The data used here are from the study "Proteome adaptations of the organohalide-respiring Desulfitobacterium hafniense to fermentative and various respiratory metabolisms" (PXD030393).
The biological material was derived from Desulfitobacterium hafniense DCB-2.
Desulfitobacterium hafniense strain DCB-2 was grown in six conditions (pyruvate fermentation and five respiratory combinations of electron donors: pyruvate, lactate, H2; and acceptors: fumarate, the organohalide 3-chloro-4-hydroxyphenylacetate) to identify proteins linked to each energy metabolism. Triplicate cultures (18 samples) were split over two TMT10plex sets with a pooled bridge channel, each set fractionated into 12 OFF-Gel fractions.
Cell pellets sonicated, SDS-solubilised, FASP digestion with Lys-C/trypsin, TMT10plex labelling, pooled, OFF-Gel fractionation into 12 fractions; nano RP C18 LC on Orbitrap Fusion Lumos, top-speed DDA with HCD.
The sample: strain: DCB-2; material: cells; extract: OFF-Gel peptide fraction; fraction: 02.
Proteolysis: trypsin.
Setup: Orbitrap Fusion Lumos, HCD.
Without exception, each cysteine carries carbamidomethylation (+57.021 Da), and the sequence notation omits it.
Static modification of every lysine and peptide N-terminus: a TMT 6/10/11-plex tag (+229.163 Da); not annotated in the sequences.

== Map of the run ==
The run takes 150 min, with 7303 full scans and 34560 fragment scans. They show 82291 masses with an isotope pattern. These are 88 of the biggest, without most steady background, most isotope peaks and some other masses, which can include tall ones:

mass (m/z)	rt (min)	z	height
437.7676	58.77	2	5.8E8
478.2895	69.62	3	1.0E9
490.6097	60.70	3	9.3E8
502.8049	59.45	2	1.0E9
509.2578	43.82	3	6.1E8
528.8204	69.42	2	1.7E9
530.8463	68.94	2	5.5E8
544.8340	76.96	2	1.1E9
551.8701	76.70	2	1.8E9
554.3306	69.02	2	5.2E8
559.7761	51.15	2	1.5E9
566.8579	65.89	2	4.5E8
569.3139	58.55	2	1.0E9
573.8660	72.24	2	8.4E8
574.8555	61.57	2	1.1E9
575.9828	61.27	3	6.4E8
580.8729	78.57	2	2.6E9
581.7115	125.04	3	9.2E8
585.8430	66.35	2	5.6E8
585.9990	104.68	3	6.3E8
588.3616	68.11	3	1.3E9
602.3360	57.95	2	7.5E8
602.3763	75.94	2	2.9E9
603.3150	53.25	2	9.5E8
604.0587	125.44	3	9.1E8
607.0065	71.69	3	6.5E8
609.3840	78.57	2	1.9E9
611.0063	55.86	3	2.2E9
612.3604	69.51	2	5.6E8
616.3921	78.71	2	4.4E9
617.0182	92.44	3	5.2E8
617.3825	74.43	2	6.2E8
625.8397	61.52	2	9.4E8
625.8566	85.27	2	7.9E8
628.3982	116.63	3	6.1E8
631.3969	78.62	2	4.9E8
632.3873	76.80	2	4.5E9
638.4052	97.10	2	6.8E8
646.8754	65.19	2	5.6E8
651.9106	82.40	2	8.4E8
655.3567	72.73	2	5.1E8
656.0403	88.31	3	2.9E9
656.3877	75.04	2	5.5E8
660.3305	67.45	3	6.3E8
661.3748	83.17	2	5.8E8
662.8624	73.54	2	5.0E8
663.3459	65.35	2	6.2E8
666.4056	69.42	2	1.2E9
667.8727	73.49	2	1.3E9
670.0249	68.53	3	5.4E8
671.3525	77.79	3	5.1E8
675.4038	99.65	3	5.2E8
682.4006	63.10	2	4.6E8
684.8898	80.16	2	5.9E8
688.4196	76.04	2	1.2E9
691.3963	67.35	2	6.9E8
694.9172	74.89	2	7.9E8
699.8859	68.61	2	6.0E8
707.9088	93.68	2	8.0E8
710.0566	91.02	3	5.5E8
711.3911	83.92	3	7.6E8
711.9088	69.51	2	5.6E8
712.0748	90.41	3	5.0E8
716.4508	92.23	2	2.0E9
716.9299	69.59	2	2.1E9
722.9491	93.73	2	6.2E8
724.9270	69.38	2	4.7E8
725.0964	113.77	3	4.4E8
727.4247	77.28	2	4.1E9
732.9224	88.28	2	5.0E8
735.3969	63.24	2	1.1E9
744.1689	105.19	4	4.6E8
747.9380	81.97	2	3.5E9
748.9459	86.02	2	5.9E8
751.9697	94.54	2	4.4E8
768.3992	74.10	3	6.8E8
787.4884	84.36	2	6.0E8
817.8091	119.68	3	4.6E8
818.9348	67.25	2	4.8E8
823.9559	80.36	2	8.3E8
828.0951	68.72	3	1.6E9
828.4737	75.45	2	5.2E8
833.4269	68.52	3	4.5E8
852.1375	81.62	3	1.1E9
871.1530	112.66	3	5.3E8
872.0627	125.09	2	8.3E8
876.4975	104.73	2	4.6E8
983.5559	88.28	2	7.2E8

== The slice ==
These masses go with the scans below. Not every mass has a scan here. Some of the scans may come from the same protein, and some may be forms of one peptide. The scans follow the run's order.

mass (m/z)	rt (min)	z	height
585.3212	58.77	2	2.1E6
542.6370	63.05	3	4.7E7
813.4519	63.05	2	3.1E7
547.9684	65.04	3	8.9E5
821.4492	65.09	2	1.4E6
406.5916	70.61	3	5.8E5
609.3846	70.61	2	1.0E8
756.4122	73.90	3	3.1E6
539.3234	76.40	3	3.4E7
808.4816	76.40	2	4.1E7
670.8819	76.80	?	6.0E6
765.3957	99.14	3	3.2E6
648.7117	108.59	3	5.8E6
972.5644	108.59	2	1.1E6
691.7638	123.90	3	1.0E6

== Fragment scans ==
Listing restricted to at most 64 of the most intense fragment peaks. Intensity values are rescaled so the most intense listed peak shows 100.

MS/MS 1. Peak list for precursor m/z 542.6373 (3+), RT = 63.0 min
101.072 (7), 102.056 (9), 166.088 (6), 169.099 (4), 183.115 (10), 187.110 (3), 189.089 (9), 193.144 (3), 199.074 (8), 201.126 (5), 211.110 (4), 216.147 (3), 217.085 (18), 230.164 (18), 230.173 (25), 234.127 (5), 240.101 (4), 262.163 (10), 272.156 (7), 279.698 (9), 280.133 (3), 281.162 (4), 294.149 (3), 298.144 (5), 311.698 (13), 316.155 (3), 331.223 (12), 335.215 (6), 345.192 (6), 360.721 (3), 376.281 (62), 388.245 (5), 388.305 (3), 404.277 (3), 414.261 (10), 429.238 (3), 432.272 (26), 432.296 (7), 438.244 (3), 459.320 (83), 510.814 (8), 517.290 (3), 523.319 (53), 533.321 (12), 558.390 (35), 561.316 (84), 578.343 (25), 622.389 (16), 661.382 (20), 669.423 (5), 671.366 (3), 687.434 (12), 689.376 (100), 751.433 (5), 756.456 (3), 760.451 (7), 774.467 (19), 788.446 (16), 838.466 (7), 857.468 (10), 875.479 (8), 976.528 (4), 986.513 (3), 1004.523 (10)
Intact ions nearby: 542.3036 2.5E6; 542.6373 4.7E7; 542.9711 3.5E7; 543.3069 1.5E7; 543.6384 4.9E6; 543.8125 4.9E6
Candidates, best first:
1) TTEQVSEVM[Oxidation]K: 0.99
Source protein: FAD linked oxidase domain protein (Dhaf_4518, B8FWM1)
Ion assignments: 376.28 (y1+), 523.32 (y2+), 262.16 (y2++), 622.39 (y3+), 311.70 (y3++), 751.43 (y4+), 838.47 (y5+), 331.22 (b1+), 432.27 (b2+), 561.32 (b3+), 689.38 (b4+), 788.45 (b5+), 875.48 (b6+), 1004.52 (b7+), 459.32 (y2-CH4SO+), 230.16 (y2-CH4SO++), 558.39 (y3-CH4SO+), 279.70 (y3-CH4SO++), 687.43 (y4-CH4SO+), 774.47 (y5-CH4SO+), 414.26 (b2-H2O+), 671.37 (b4-H2O+), 857.47 (b6-H2O+), 986.51 (b7-H2O+), 404.28 (a2+), 533.32 (a3+), 661.38 (a4+), 760.45 (a5+), 976.53 (a7+), 169.10 (internal VS-H2O), 187.11 (internal VS), 189.09 (internal SE-CO), 199.07 (internal SE-H2O), 217.09 (internal SE), 298.14 (internal VSE-H2O), 316.16 (internal VSE), 101.07 (Q immonium), 102.06 (E immonium), 230.17 (tag ion)

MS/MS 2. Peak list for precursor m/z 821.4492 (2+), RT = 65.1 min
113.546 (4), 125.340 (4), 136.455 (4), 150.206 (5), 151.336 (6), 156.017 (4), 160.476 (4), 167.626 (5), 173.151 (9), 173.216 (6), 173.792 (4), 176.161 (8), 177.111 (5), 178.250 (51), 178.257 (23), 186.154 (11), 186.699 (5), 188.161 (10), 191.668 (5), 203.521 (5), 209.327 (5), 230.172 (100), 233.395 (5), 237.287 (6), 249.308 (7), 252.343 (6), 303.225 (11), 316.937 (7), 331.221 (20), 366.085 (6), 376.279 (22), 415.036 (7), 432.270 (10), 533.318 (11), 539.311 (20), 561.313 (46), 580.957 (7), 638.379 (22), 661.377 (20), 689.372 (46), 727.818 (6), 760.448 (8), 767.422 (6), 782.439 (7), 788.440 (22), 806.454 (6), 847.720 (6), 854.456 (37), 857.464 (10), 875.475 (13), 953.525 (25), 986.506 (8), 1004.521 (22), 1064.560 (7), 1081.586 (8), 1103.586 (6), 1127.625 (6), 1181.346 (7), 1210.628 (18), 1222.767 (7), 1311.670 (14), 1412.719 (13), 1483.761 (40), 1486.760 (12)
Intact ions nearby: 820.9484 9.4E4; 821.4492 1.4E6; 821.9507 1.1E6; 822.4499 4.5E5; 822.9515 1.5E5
Compared with scan 1, this peptide measures about 15.99 Da heavier. Recurring here: that scan's b1+, b2+, b3+, b4+, b5+, b6+, b7+ and y1+. Moved by the same mass: scan 1's y2+ to 539.31, y3+ to 638.38, y4+ to 767.42, y5+ to 854.46.
Candidates, best first:
1) TTEQVSEVM[Dioxidation]K: 0.90
Source protein: FAD linked oxidase domain protein (Dhaf_4518, B8FWM1)
Ion assignments: 376.28 (y1+), 539.31 (y2+), 638.38 (y3+), 767.42 (y4+), 854.46 (y5+), 953.53 (y6+), 1081.59 (y7+), 1210.63 (y8+), 1311.67 (y9+), 331.22 (b1+), 432.27 (b2+), 561.31 (b3+), 689.37 (b4+), 788.44 (b5+), 875.48 (b6+), 1004.52 (b7+), 1103.59 (b8+), 1064.56 (y7-NH3+), 857.46 (b6-H2O+), 986.51 (b7-H2O+), 303.23 (a1+), 533.32 (a3+), 661.38 (a4+), 760.45 (a5+), 230.17 (tag ion)

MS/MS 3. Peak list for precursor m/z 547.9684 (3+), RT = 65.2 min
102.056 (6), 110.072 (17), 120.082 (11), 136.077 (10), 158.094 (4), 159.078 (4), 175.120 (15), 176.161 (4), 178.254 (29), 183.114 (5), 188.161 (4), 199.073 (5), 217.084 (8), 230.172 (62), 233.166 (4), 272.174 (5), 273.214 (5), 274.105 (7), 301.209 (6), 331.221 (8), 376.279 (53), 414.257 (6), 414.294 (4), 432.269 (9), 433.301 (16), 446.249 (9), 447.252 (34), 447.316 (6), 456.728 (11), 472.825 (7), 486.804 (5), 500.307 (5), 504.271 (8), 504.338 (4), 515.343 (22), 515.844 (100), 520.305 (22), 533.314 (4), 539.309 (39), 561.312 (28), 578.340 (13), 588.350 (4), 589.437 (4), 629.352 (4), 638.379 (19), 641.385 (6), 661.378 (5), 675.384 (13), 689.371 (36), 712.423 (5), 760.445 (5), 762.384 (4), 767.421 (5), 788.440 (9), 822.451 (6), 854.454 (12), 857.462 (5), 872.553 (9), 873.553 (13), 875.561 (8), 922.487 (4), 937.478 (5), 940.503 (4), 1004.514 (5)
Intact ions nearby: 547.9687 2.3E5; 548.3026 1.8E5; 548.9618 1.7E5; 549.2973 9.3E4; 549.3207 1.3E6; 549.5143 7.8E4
Same neutral mass as scan 2, at another charge and at about the same time. The peaks in common include scan 2's b4+, b5+, b7+, y1+, y2+, y3+, y4+ and y5+.
Candidates, best first:
1) TTEQVSEVM[Dioxidation]K: 0.90
Source protein: FAD linked oxidase domain protein (Dhaf_4518, B8FWM1)
Ion assignments: 376.28 (y1+), 539.31 (y2+), 638.38 (y3+), 767.42 (y4+), 854.45 (y5+), 331.22 (b1+), 432.27 (b2+), 561.31 (b3+), 689.37 (b4+), 788.44 (b5+), 1004.51 (b7+), 414.26 (b2-H2O+), 857.46 (b6-H2O+), 533.31 (a3+), 661.38 (a4+), 760.45 (a5+), 102.06 (E immonium), 230.17 (tag ion)

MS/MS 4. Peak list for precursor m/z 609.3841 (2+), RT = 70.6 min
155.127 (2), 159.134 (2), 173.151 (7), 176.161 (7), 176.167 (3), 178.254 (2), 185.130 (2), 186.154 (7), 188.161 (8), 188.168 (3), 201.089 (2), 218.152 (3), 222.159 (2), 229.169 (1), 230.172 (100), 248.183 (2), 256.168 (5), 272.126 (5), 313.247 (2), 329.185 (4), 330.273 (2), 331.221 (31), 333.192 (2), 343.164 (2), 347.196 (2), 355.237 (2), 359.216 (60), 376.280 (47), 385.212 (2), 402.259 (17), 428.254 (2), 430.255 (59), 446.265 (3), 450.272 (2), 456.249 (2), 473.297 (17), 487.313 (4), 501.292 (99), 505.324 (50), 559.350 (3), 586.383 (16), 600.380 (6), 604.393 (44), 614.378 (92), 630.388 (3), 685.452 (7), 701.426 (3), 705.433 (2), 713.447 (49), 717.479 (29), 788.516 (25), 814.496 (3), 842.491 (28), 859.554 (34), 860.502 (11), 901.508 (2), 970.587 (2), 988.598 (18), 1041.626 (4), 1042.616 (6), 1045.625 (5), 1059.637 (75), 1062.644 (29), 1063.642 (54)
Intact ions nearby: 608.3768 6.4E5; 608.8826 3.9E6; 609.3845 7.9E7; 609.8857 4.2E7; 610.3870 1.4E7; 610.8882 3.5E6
Candidates, best first:
1) EAALVEK: 0.99
Source protein: FAD linked oxidase domain protein (Dhaf_4518, B8FWM1)
Ion assignments: 376.28 (y1+), 505.32 (y2+), 604.39 (y3+), 717.48 (y4+), 788.52 (y5+), 859.55 (y6+), 359.22 (b1+), 430.26 (b2+), 501.29 (b3+), 614.38 (b4+), 713.45 (b5+), 842.49 (b6+), 487.31 (y2-H2O+), 586.38 (y3-H2O+), 331.22 (a1+), 402.26 (a2+), 473.30 (a3+), 685.45 (a5+), 814.50 (a6+), 600.38 (parent-H2O++), 185.13 (internal AL), 256.17 (internal AAL), 355.24 (internal AALV), 230.17 (tag ion)

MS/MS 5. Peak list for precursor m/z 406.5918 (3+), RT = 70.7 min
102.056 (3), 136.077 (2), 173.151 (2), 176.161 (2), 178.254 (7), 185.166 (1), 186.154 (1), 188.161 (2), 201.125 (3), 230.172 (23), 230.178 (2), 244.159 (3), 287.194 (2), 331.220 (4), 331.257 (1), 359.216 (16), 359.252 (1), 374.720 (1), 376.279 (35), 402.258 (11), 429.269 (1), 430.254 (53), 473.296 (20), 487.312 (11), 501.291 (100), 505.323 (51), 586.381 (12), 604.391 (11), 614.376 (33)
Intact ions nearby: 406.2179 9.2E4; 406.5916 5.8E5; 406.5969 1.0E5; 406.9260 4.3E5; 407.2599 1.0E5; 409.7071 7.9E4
Same neutral mass as scan 4, at another charge and at about the same time. The peaks in common include that scan's b1+, b2+, b3+, b4+, y1+, y2+ and y3+.
Candidates, best first:
1) EAALVEK: 0.99
Source protein: FAD linked oxidase domain protein (Dhaf_4518, B8FWM1)
Ion assignments: 376.28 (y1+), 505.32 (y2+), 604.39 (y3+), 359.22 (b1+), 430.25 (b2+), 501.29 (b3+), 614.38 (b4+), 359.25 (y1-NH3+), 487.31 (y2-H2O+), 244.16 (y2-H2O++), 586.38 (y3-H2O+), 331.22 (a1+), 402.26 (a2+), 473.30 (a3+), 102.06 (E immonium), 230.17 (tag ion)

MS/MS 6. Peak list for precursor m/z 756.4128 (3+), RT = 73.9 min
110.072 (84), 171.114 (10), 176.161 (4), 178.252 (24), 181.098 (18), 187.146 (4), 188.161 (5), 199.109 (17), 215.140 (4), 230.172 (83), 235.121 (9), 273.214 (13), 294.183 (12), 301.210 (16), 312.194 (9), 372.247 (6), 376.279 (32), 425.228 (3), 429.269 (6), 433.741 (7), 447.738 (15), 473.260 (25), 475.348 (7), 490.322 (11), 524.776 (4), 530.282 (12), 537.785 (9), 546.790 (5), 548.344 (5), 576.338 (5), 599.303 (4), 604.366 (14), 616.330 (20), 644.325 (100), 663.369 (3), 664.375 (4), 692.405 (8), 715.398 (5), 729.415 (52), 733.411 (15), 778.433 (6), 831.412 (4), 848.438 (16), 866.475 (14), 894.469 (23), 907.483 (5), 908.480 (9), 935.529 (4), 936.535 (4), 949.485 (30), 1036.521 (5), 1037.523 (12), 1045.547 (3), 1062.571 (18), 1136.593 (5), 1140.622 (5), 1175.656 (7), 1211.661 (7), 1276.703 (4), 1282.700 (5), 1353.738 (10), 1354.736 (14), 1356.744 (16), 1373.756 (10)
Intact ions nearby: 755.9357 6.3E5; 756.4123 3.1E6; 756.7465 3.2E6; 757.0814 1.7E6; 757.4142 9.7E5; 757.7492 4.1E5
Candidates, best first:
1) AGDGNLHPTILTDENNK: 0.99
Source protein: FAD linked oxidase domain protein (Dhaf_4518, B8FWM1)
Ion assignments: 376.28 (y1+), 490.32 (y2+), 604.37 (y3+), 733.41 (y4+), 848.44 (y5+), 949.49 (y6+), 1062.57 (y7+), 1175.66 (y8+), 1276.70 (y9+), 1373.76 (y10+), 301.21 (b1+), 473.26 (b3+), 530.28 (b4+), 644.33 (b5+), 894.47 (b7+), 447.74 (b7++), 546.79 (b9++), 715.40 (y4-H2O+), 831.41 (y5-NH3+), 1045.55 (y7-NH3+), 537.79 (b9-H2O++), 273.21 (a1+), 616.33 (a5+), 866.48 (a7+), 171.11 (internal PT-CO), 181.10 (internal PT-H2O), 187.15 (internal TI-CO), 199.11 (internal PT), 215.14 (internal TI), 235.12 (internal HP), 294.18 (internal PTI-H2O), 312.19 (internal PTI), 110.07 (H immonium), 230.17 (tag ion)

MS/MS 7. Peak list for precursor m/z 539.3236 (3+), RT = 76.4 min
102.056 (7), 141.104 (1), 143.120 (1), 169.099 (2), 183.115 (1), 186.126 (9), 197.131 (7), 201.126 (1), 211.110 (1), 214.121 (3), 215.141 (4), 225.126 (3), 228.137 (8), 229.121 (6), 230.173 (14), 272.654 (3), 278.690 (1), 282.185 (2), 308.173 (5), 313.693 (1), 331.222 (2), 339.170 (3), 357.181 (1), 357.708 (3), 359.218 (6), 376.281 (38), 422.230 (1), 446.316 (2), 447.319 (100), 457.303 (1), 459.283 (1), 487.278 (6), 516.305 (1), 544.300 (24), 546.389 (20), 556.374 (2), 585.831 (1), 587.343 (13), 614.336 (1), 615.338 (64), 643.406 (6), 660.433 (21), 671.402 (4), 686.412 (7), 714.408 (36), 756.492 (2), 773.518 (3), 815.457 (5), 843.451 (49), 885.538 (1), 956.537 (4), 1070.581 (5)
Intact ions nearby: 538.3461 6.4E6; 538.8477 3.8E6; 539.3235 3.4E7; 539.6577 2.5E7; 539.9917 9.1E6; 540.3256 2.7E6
Candidates, best first:
1) EQGAVEINVAK: 0.99
Source protein: FAD linked oxidase domain protein (Dhaf_4518, B8FWM1)
Ion assignments: 376.28 (y1+), 447.32 (y2+), 546.39 (y3+), 660.43 (y4+), 773.52 (y5+), 359.22 (b1+), 487.28 (b2+), 544.30 (b3+), 615.34 (b4+), 714.41 (b5+), 843.45 (b6+), 956.54 (b7+), 1070.58 (b8+), 643.41 (y4-NH3+), 756.49 (y5-NH3+), 885.54 (y6-NH3+), 331.22 (a1+), 459.28 (a2+), 516.31 (a3+), 587.34 (a4+), 686.41 (a5+), 815.46 (a6+), 186.13 (internal NV-CO), 201.13 (internal VE-CO), 211.11 (internal VE-H2O), 214.12 (internal NV), 228.14 (internal IN), 229.12 (internal VE), 339.17 (internal EIN-H2O), 357.18 (internal EIN), 102.06 (E immonium), 230.17 (tag ion)

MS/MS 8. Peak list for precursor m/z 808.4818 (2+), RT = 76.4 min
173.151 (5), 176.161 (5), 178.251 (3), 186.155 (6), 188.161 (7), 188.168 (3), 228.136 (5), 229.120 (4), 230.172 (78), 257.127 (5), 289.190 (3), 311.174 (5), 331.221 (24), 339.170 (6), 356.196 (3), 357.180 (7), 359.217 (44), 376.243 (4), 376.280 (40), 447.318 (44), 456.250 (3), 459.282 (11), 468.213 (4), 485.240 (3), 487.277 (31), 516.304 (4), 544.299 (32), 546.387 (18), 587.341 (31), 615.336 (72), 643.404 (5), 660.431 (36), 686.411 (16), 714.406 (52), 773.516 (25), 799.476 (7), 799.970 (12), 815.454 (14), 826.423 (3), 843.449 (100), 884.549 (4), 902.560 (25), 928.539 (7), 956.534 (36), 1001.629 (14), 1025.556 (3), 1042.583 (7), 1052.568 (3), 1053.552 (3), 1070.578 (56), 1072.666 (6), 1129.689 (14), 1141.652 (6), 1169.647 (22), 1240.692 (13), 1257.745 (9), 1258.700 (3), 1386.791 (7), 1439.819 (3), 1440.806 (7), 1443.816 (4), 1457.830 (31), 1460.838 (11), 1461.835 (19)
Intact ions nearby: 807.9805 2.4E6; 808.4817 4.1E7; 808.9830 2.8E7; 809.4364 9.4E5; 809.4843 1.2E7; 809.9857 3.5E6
Same neutral mass as scan 7, in a different charge state and at about the same time. Shared peaks include that scan's b6+, b7+, b8+, y1+, y2+, y3+, y4+ and y5+.
Candidates, best first:
1) EQGAVEINVAK: 0.99
Source protein: FAD linked oxidase domain protein (Dhaf_4518, B8FWM1)
Ion assignments: 376.28 (y1+), 447.32 (y2+), 546.39 (y3+), 660.43 (y4+), 773.52 (y5+), 902.56 (y6+), 1001.63 (y7+), 1072.67 (y8+), 1129.69 (y9+), 1257.75 (y10+), 359.22 (b1+), 487.28 (b2+), 544.30 (b3+), 615.34 (b4+), 714.41 (b5+), 843.45 (b6+), 956.53 (b7+), 1070.58 (b8+), 1169.65 (b9+), 1240.69 (b10+), 643.40 (y4-NH3+), 884.55 (y6-H2O+), 826.42 (b6-NH3+), 1052.57 (b8-H2O+), 1053.55 (b8-NH3+), 331.22 (a1+), 459.28 (a2+), 516.30 (a3+), 587.34 (a4+), 686.41 (a5+), 815.45 (a6+), 928.54 (a7+), 1042.58 (a8+), 1141.65 (a9+), 799.48 (parent-H2O++), 799.97 (parent-NH3++), 228.14 (internal IN), 229.12 (internal VE), 257.13 (internal QGA), 339.17 (internal EIN-H2O), 356.20 (internal QGAV), 357.18 (internal EIN), 456.25 (internal VEIN), 230.17 (tag ion)

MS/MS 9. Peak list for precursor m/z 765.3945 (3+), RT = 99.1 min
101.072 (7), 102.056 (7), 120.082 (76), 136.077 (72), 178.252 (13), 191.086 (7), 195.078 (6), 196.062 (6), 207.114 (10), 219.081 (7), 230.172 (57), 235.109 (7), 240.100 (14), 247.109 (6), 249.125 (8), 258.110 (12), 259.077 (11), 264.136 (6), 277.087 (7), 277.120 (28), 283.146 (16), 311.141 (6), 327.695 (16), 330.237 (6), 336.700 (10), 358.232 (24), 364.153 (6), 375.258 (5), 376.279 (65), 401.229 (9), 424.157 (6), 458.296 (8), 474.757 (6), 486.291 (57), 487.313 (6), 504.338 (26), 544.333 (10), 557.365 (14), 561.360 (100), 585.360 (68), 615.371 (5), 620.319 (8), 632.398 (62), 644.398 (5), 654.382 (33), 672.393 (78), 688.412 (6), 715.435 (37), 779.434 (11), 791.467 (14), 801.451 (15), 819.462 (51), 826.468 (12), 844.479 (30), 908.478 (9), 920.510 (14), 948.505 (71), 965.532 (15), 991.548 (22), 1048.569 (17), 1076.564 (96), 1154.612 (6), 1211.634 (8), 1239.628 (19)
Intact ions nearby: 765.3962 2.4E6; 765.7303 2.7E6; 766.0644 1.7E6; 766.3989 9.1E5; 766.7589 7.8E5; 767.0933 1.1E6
Candidates, best first:
1) QQVSFEQYFEM[Oxidation]AGQK: 0.99
Source protein: Geranylgeranyl pyrophosphate synthase-like protein (Dhaf_0098, B8FY62)
Ion assignments: 376.28 (y1+), 504.34 (y2+), 561.36 (y3+), 632.40 (y4+), 779.43 (y5+), 908.48 (y6+), 358.23 (b1+), 486.29 (b2+), 585.36 (b3+), 672.39 (b4+), 819.46 (b5+), 948.51 (b6+), 1076.56 (b7+), 1239.63 (b8+), 487.31 (y2-NH3+), 544.33 (y3-NH3+), 615.37 (y4-NH3+), 715.44 (y5-CH4SO+), 844.48 (y6-CH4SO+), 991.55 (y7-CH4SO+), 1154.61 (y8-CH4SO+), 654.38 (b4-H2O+), 801.45 (b5-H2O+), 330.24 (a1+), 458.30 (a2+), 557.37 (a3+), 644.40 (a4+), 791.47 (a5+), 920.51 (a6+), 1048.57 (a7+), 1211.63 (a8+), 191.09 (internal M[Oxidation]A-CO), 207.11 (internal SF-CO), 219.08 (internal M[Oxidation]A), 235.11 (internal SF), 240.10 (internal EQ-H2O), 249.13 (internal FE-CO), 258.11 (internal EQ), 259.08 (internal EM[Oxidation]-H2O), 277.09 (internal EM[Oxidation]), 277.12 (internal FE), 283.15 (internal YF-CO), 311.14 (internal YF), 364.15 (internal SFE), 424.16 (internal FEM[Oxidation]), 101.07 (Q immonium), 102.06 (E immonium), 120.08 (F immonium), 136.08 (Y immonium), 230.17 (tag ion)

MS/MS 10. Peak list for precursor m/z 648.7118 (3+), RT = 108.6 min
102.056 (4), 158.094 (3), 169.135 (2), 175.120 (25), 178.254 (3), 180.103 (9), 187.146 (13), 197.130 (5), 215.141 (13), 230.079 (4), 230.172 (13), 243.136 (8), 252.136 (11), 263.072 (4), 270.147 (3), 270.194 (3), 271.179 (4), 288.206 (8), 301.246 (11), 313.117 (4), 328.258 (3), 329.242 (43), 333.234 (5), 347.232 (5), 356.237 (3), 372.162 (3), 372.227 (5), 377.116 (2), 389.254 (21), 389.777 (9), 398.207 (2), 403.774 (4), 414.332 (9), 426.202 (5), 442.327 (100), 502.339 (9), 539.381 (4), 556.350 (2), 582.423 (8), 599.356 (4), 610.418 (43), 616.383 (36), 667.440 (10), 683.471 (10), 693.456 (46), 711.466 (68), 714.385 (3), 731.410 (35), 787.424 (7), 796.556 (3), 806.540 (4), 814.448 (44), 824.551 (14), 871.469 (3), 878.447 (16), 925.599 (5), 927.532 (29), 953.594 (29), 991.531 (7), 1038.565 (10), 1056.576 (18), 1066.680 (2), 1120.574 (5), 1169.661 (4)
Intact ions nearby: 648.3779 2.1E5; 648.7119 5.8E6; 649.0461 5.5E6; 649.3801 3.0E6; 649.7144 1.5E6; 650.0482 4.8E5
Candidates, best first:
1) VIPATLEIM[Oxidation]DNITIR: 0.99
Source protein: FAD linked oxidase domain protein (Dhaf_4518, B8FWM1)
Ion assignments: 175.12 (y1+), 288.21 (y2+), 389.25 (y3+), 502.34 (y4+), 616.38 (y5+), 731.41 (y6+), 878.45 (y7+), 991.53 (y8+), 1120.57 (y9+), 329.24 (b1+), 442.33 (b2+), 539.38 (b3+), 610.42 (b4+), 711.47 (b5+), 824.55 (b6+), 953.59 (b7+), 1066.68 (b8+), 158.09 (y1-NH3+), 270.19 (y2-H2O+), 271.18 (y2-NH3+), 372.23 (y3-NH3+), 599.36 (y5-NH3+), 714.39 (y6-NH3+), 814.45 (y7-CH4SO+), 927.53 (y8-CH4SO+), 1056.58 (y9-CH4SO+), 1169.66 (y10-CH4SO+), 693.46 (b5-H2O+), 806.54 (b6-H2O+), 301.25 (a1+), 414.33 (a2+), 582.42 (a4+), 683.47 (a5+), 796.56 (a6+), 925.60 (a7+), 187.15 (internal TL-CO), 197.13 (internal TL-H2O), 215.14 (internal TL), 230.08 (internal DN), 243.14 (internal LE), 252.14 (internal PAT-H2O), 263.07 (internal M[Oxidation]D), 270.15 (internal PAT), 377.12 (internal M[Oxidation]DN), 102.06 (E immonium), 230.17 (tag ion)

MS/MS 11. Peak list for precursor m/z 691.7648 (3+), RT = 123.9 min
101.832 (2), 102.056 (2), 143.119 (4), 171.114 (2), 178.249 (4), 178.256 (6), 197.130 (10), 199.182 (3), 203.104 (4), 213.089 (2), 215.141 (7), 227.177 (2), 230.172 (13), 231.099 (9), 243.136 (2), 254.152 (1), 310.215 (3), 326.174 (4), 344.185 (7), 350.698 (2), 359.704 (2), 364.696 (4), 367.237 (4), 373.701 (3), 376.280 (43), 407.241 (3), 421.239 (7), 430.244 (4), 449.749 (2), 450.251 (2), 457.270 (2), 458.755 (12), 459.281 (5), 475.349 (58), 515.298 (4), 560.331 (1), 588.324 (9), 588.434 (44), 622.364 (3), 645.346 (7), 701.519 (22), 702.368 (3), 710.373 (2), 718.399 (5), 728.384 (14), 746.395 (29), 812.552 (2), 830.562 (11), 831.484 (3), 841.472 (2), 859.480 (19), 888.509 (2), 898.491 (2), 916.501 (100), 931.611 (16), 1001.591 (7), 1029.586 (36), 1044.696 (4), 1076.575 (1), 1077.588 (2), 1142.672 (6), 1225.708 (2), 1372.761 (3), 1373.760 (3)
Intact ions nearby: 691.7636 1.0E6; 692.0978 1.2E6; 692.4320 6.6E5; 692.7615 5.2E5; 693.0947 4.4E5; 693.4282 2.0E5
Candidates, best first:
1) TGAEGTLGIITEIIVK: 0.99
Source protein: FAD linked oxidase domain protein (Dhaf_4518, B8FWM1)
Ion assignments: 376.28 (y1+), 475.35 (y2+), 588.43 (y3+), 701.52 (y4+), 830.56 (y5+), 931.61 (y6+), 1044.70 (y7+), 459.28 (b3+), 588.32 (b4+), 645.35 (b5+), 746.40 (b6+), 859.48 (b7+), 916.50 (b8+), 1029.59 (b9+), 1142.67 (b10+), 1372.76 (b12+), 812.55 (y5-H2O+), 728.38 (b6-H2O+), 841.47 (b7-H2O+), 898.49 (b8-H2O+), 1225.71 (b11-H2O+), 560.33 (a4+), 718.40 (a6+), 831.48 (a7+), 888.51 (a8+), 1001.59 (a9+), 143.12 (internal LG-CO), 171.11 (internal LG), 197.13 (internal TL-H2O), 199.18 (internal II-CO), 203.10 (internal TE-CO), 213.09 (internal TE-H2O), 215.14 (internal TL), 227.18 (internal II), 231.10 (internal TE), 243.14 (internal EI), 326.17 (internal ITE-H2O), 344.19 (internal ITE), 457.27 (internal IITE), 102.06 (E immonium), 230.17 (tag ion), 1373.76 (b12+ iso1)

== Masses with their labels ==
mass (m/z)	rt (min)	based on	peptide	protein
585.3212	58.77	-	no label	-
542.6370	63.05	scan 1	TTEQVSEVM[Oxidation]K	FAD linked oxidase domain protein (B8FWM1)
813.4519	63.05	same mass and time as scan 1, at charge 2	TTEQVSEVM[Oxidation]K	FAD linked oxidase domain protein (B8FWM1)
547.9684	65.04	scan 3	TTEQVSEVM[Dioxidation]K	FAD linked oxidase domain protein (B8FWM1)
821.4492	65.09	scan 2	TTEQVSEVM[Dioxidation]K	FAD linked oxidase domain protein (B8FWM1)
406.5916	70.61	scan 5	EAALVEK	FAD linked oxidase domain protein (B8FWM1)
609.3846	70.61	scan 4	EAALVEK	FAD linked oxidase domain protein (B8FWM1)
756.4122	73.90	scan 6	AGDGNLHPTILTDENNK	FAD linked oxidase domain protein (B8FWM1)
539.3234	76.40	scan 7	EQGAVEINVAK	FAD linked oxidase domain protein (B8FWM1)
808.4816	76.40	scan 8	EQGAVEINVAK	FAD linked oxidase domain protein (B8FWM1)
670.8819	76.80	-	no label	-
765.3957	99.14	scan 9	QQVSFEQYFEM[Oxidation]AGQK	Geranylgeranyl pyrophosphate synthase-like protein (B8FY62)
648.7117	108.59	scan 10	VIPATLEIM[Oxidation]DNITIR	FAD linked oxidase domain protein (B8FWM1)
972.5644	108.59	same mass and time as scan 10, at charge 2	VIPATLEIM[Oxidation]DNITIR	FAD linked oxidase domain protein (B8FWM1)
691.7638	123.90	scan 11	TGAEGTLGIITEIIVK	FAD linked oxidase domain protein (B8FWM1)

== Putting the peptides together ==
- Scans 1, 2, 3, 4, 5, 6, 7, 8, 10 and 11: 6 peptides of FAD linked oxidase domain protein (Dhaf_4518, B8FWM1). These scans cover residues 50-59, 198-213, 246-260, 292-298, 302-312 and 374-390 of its 462 residues.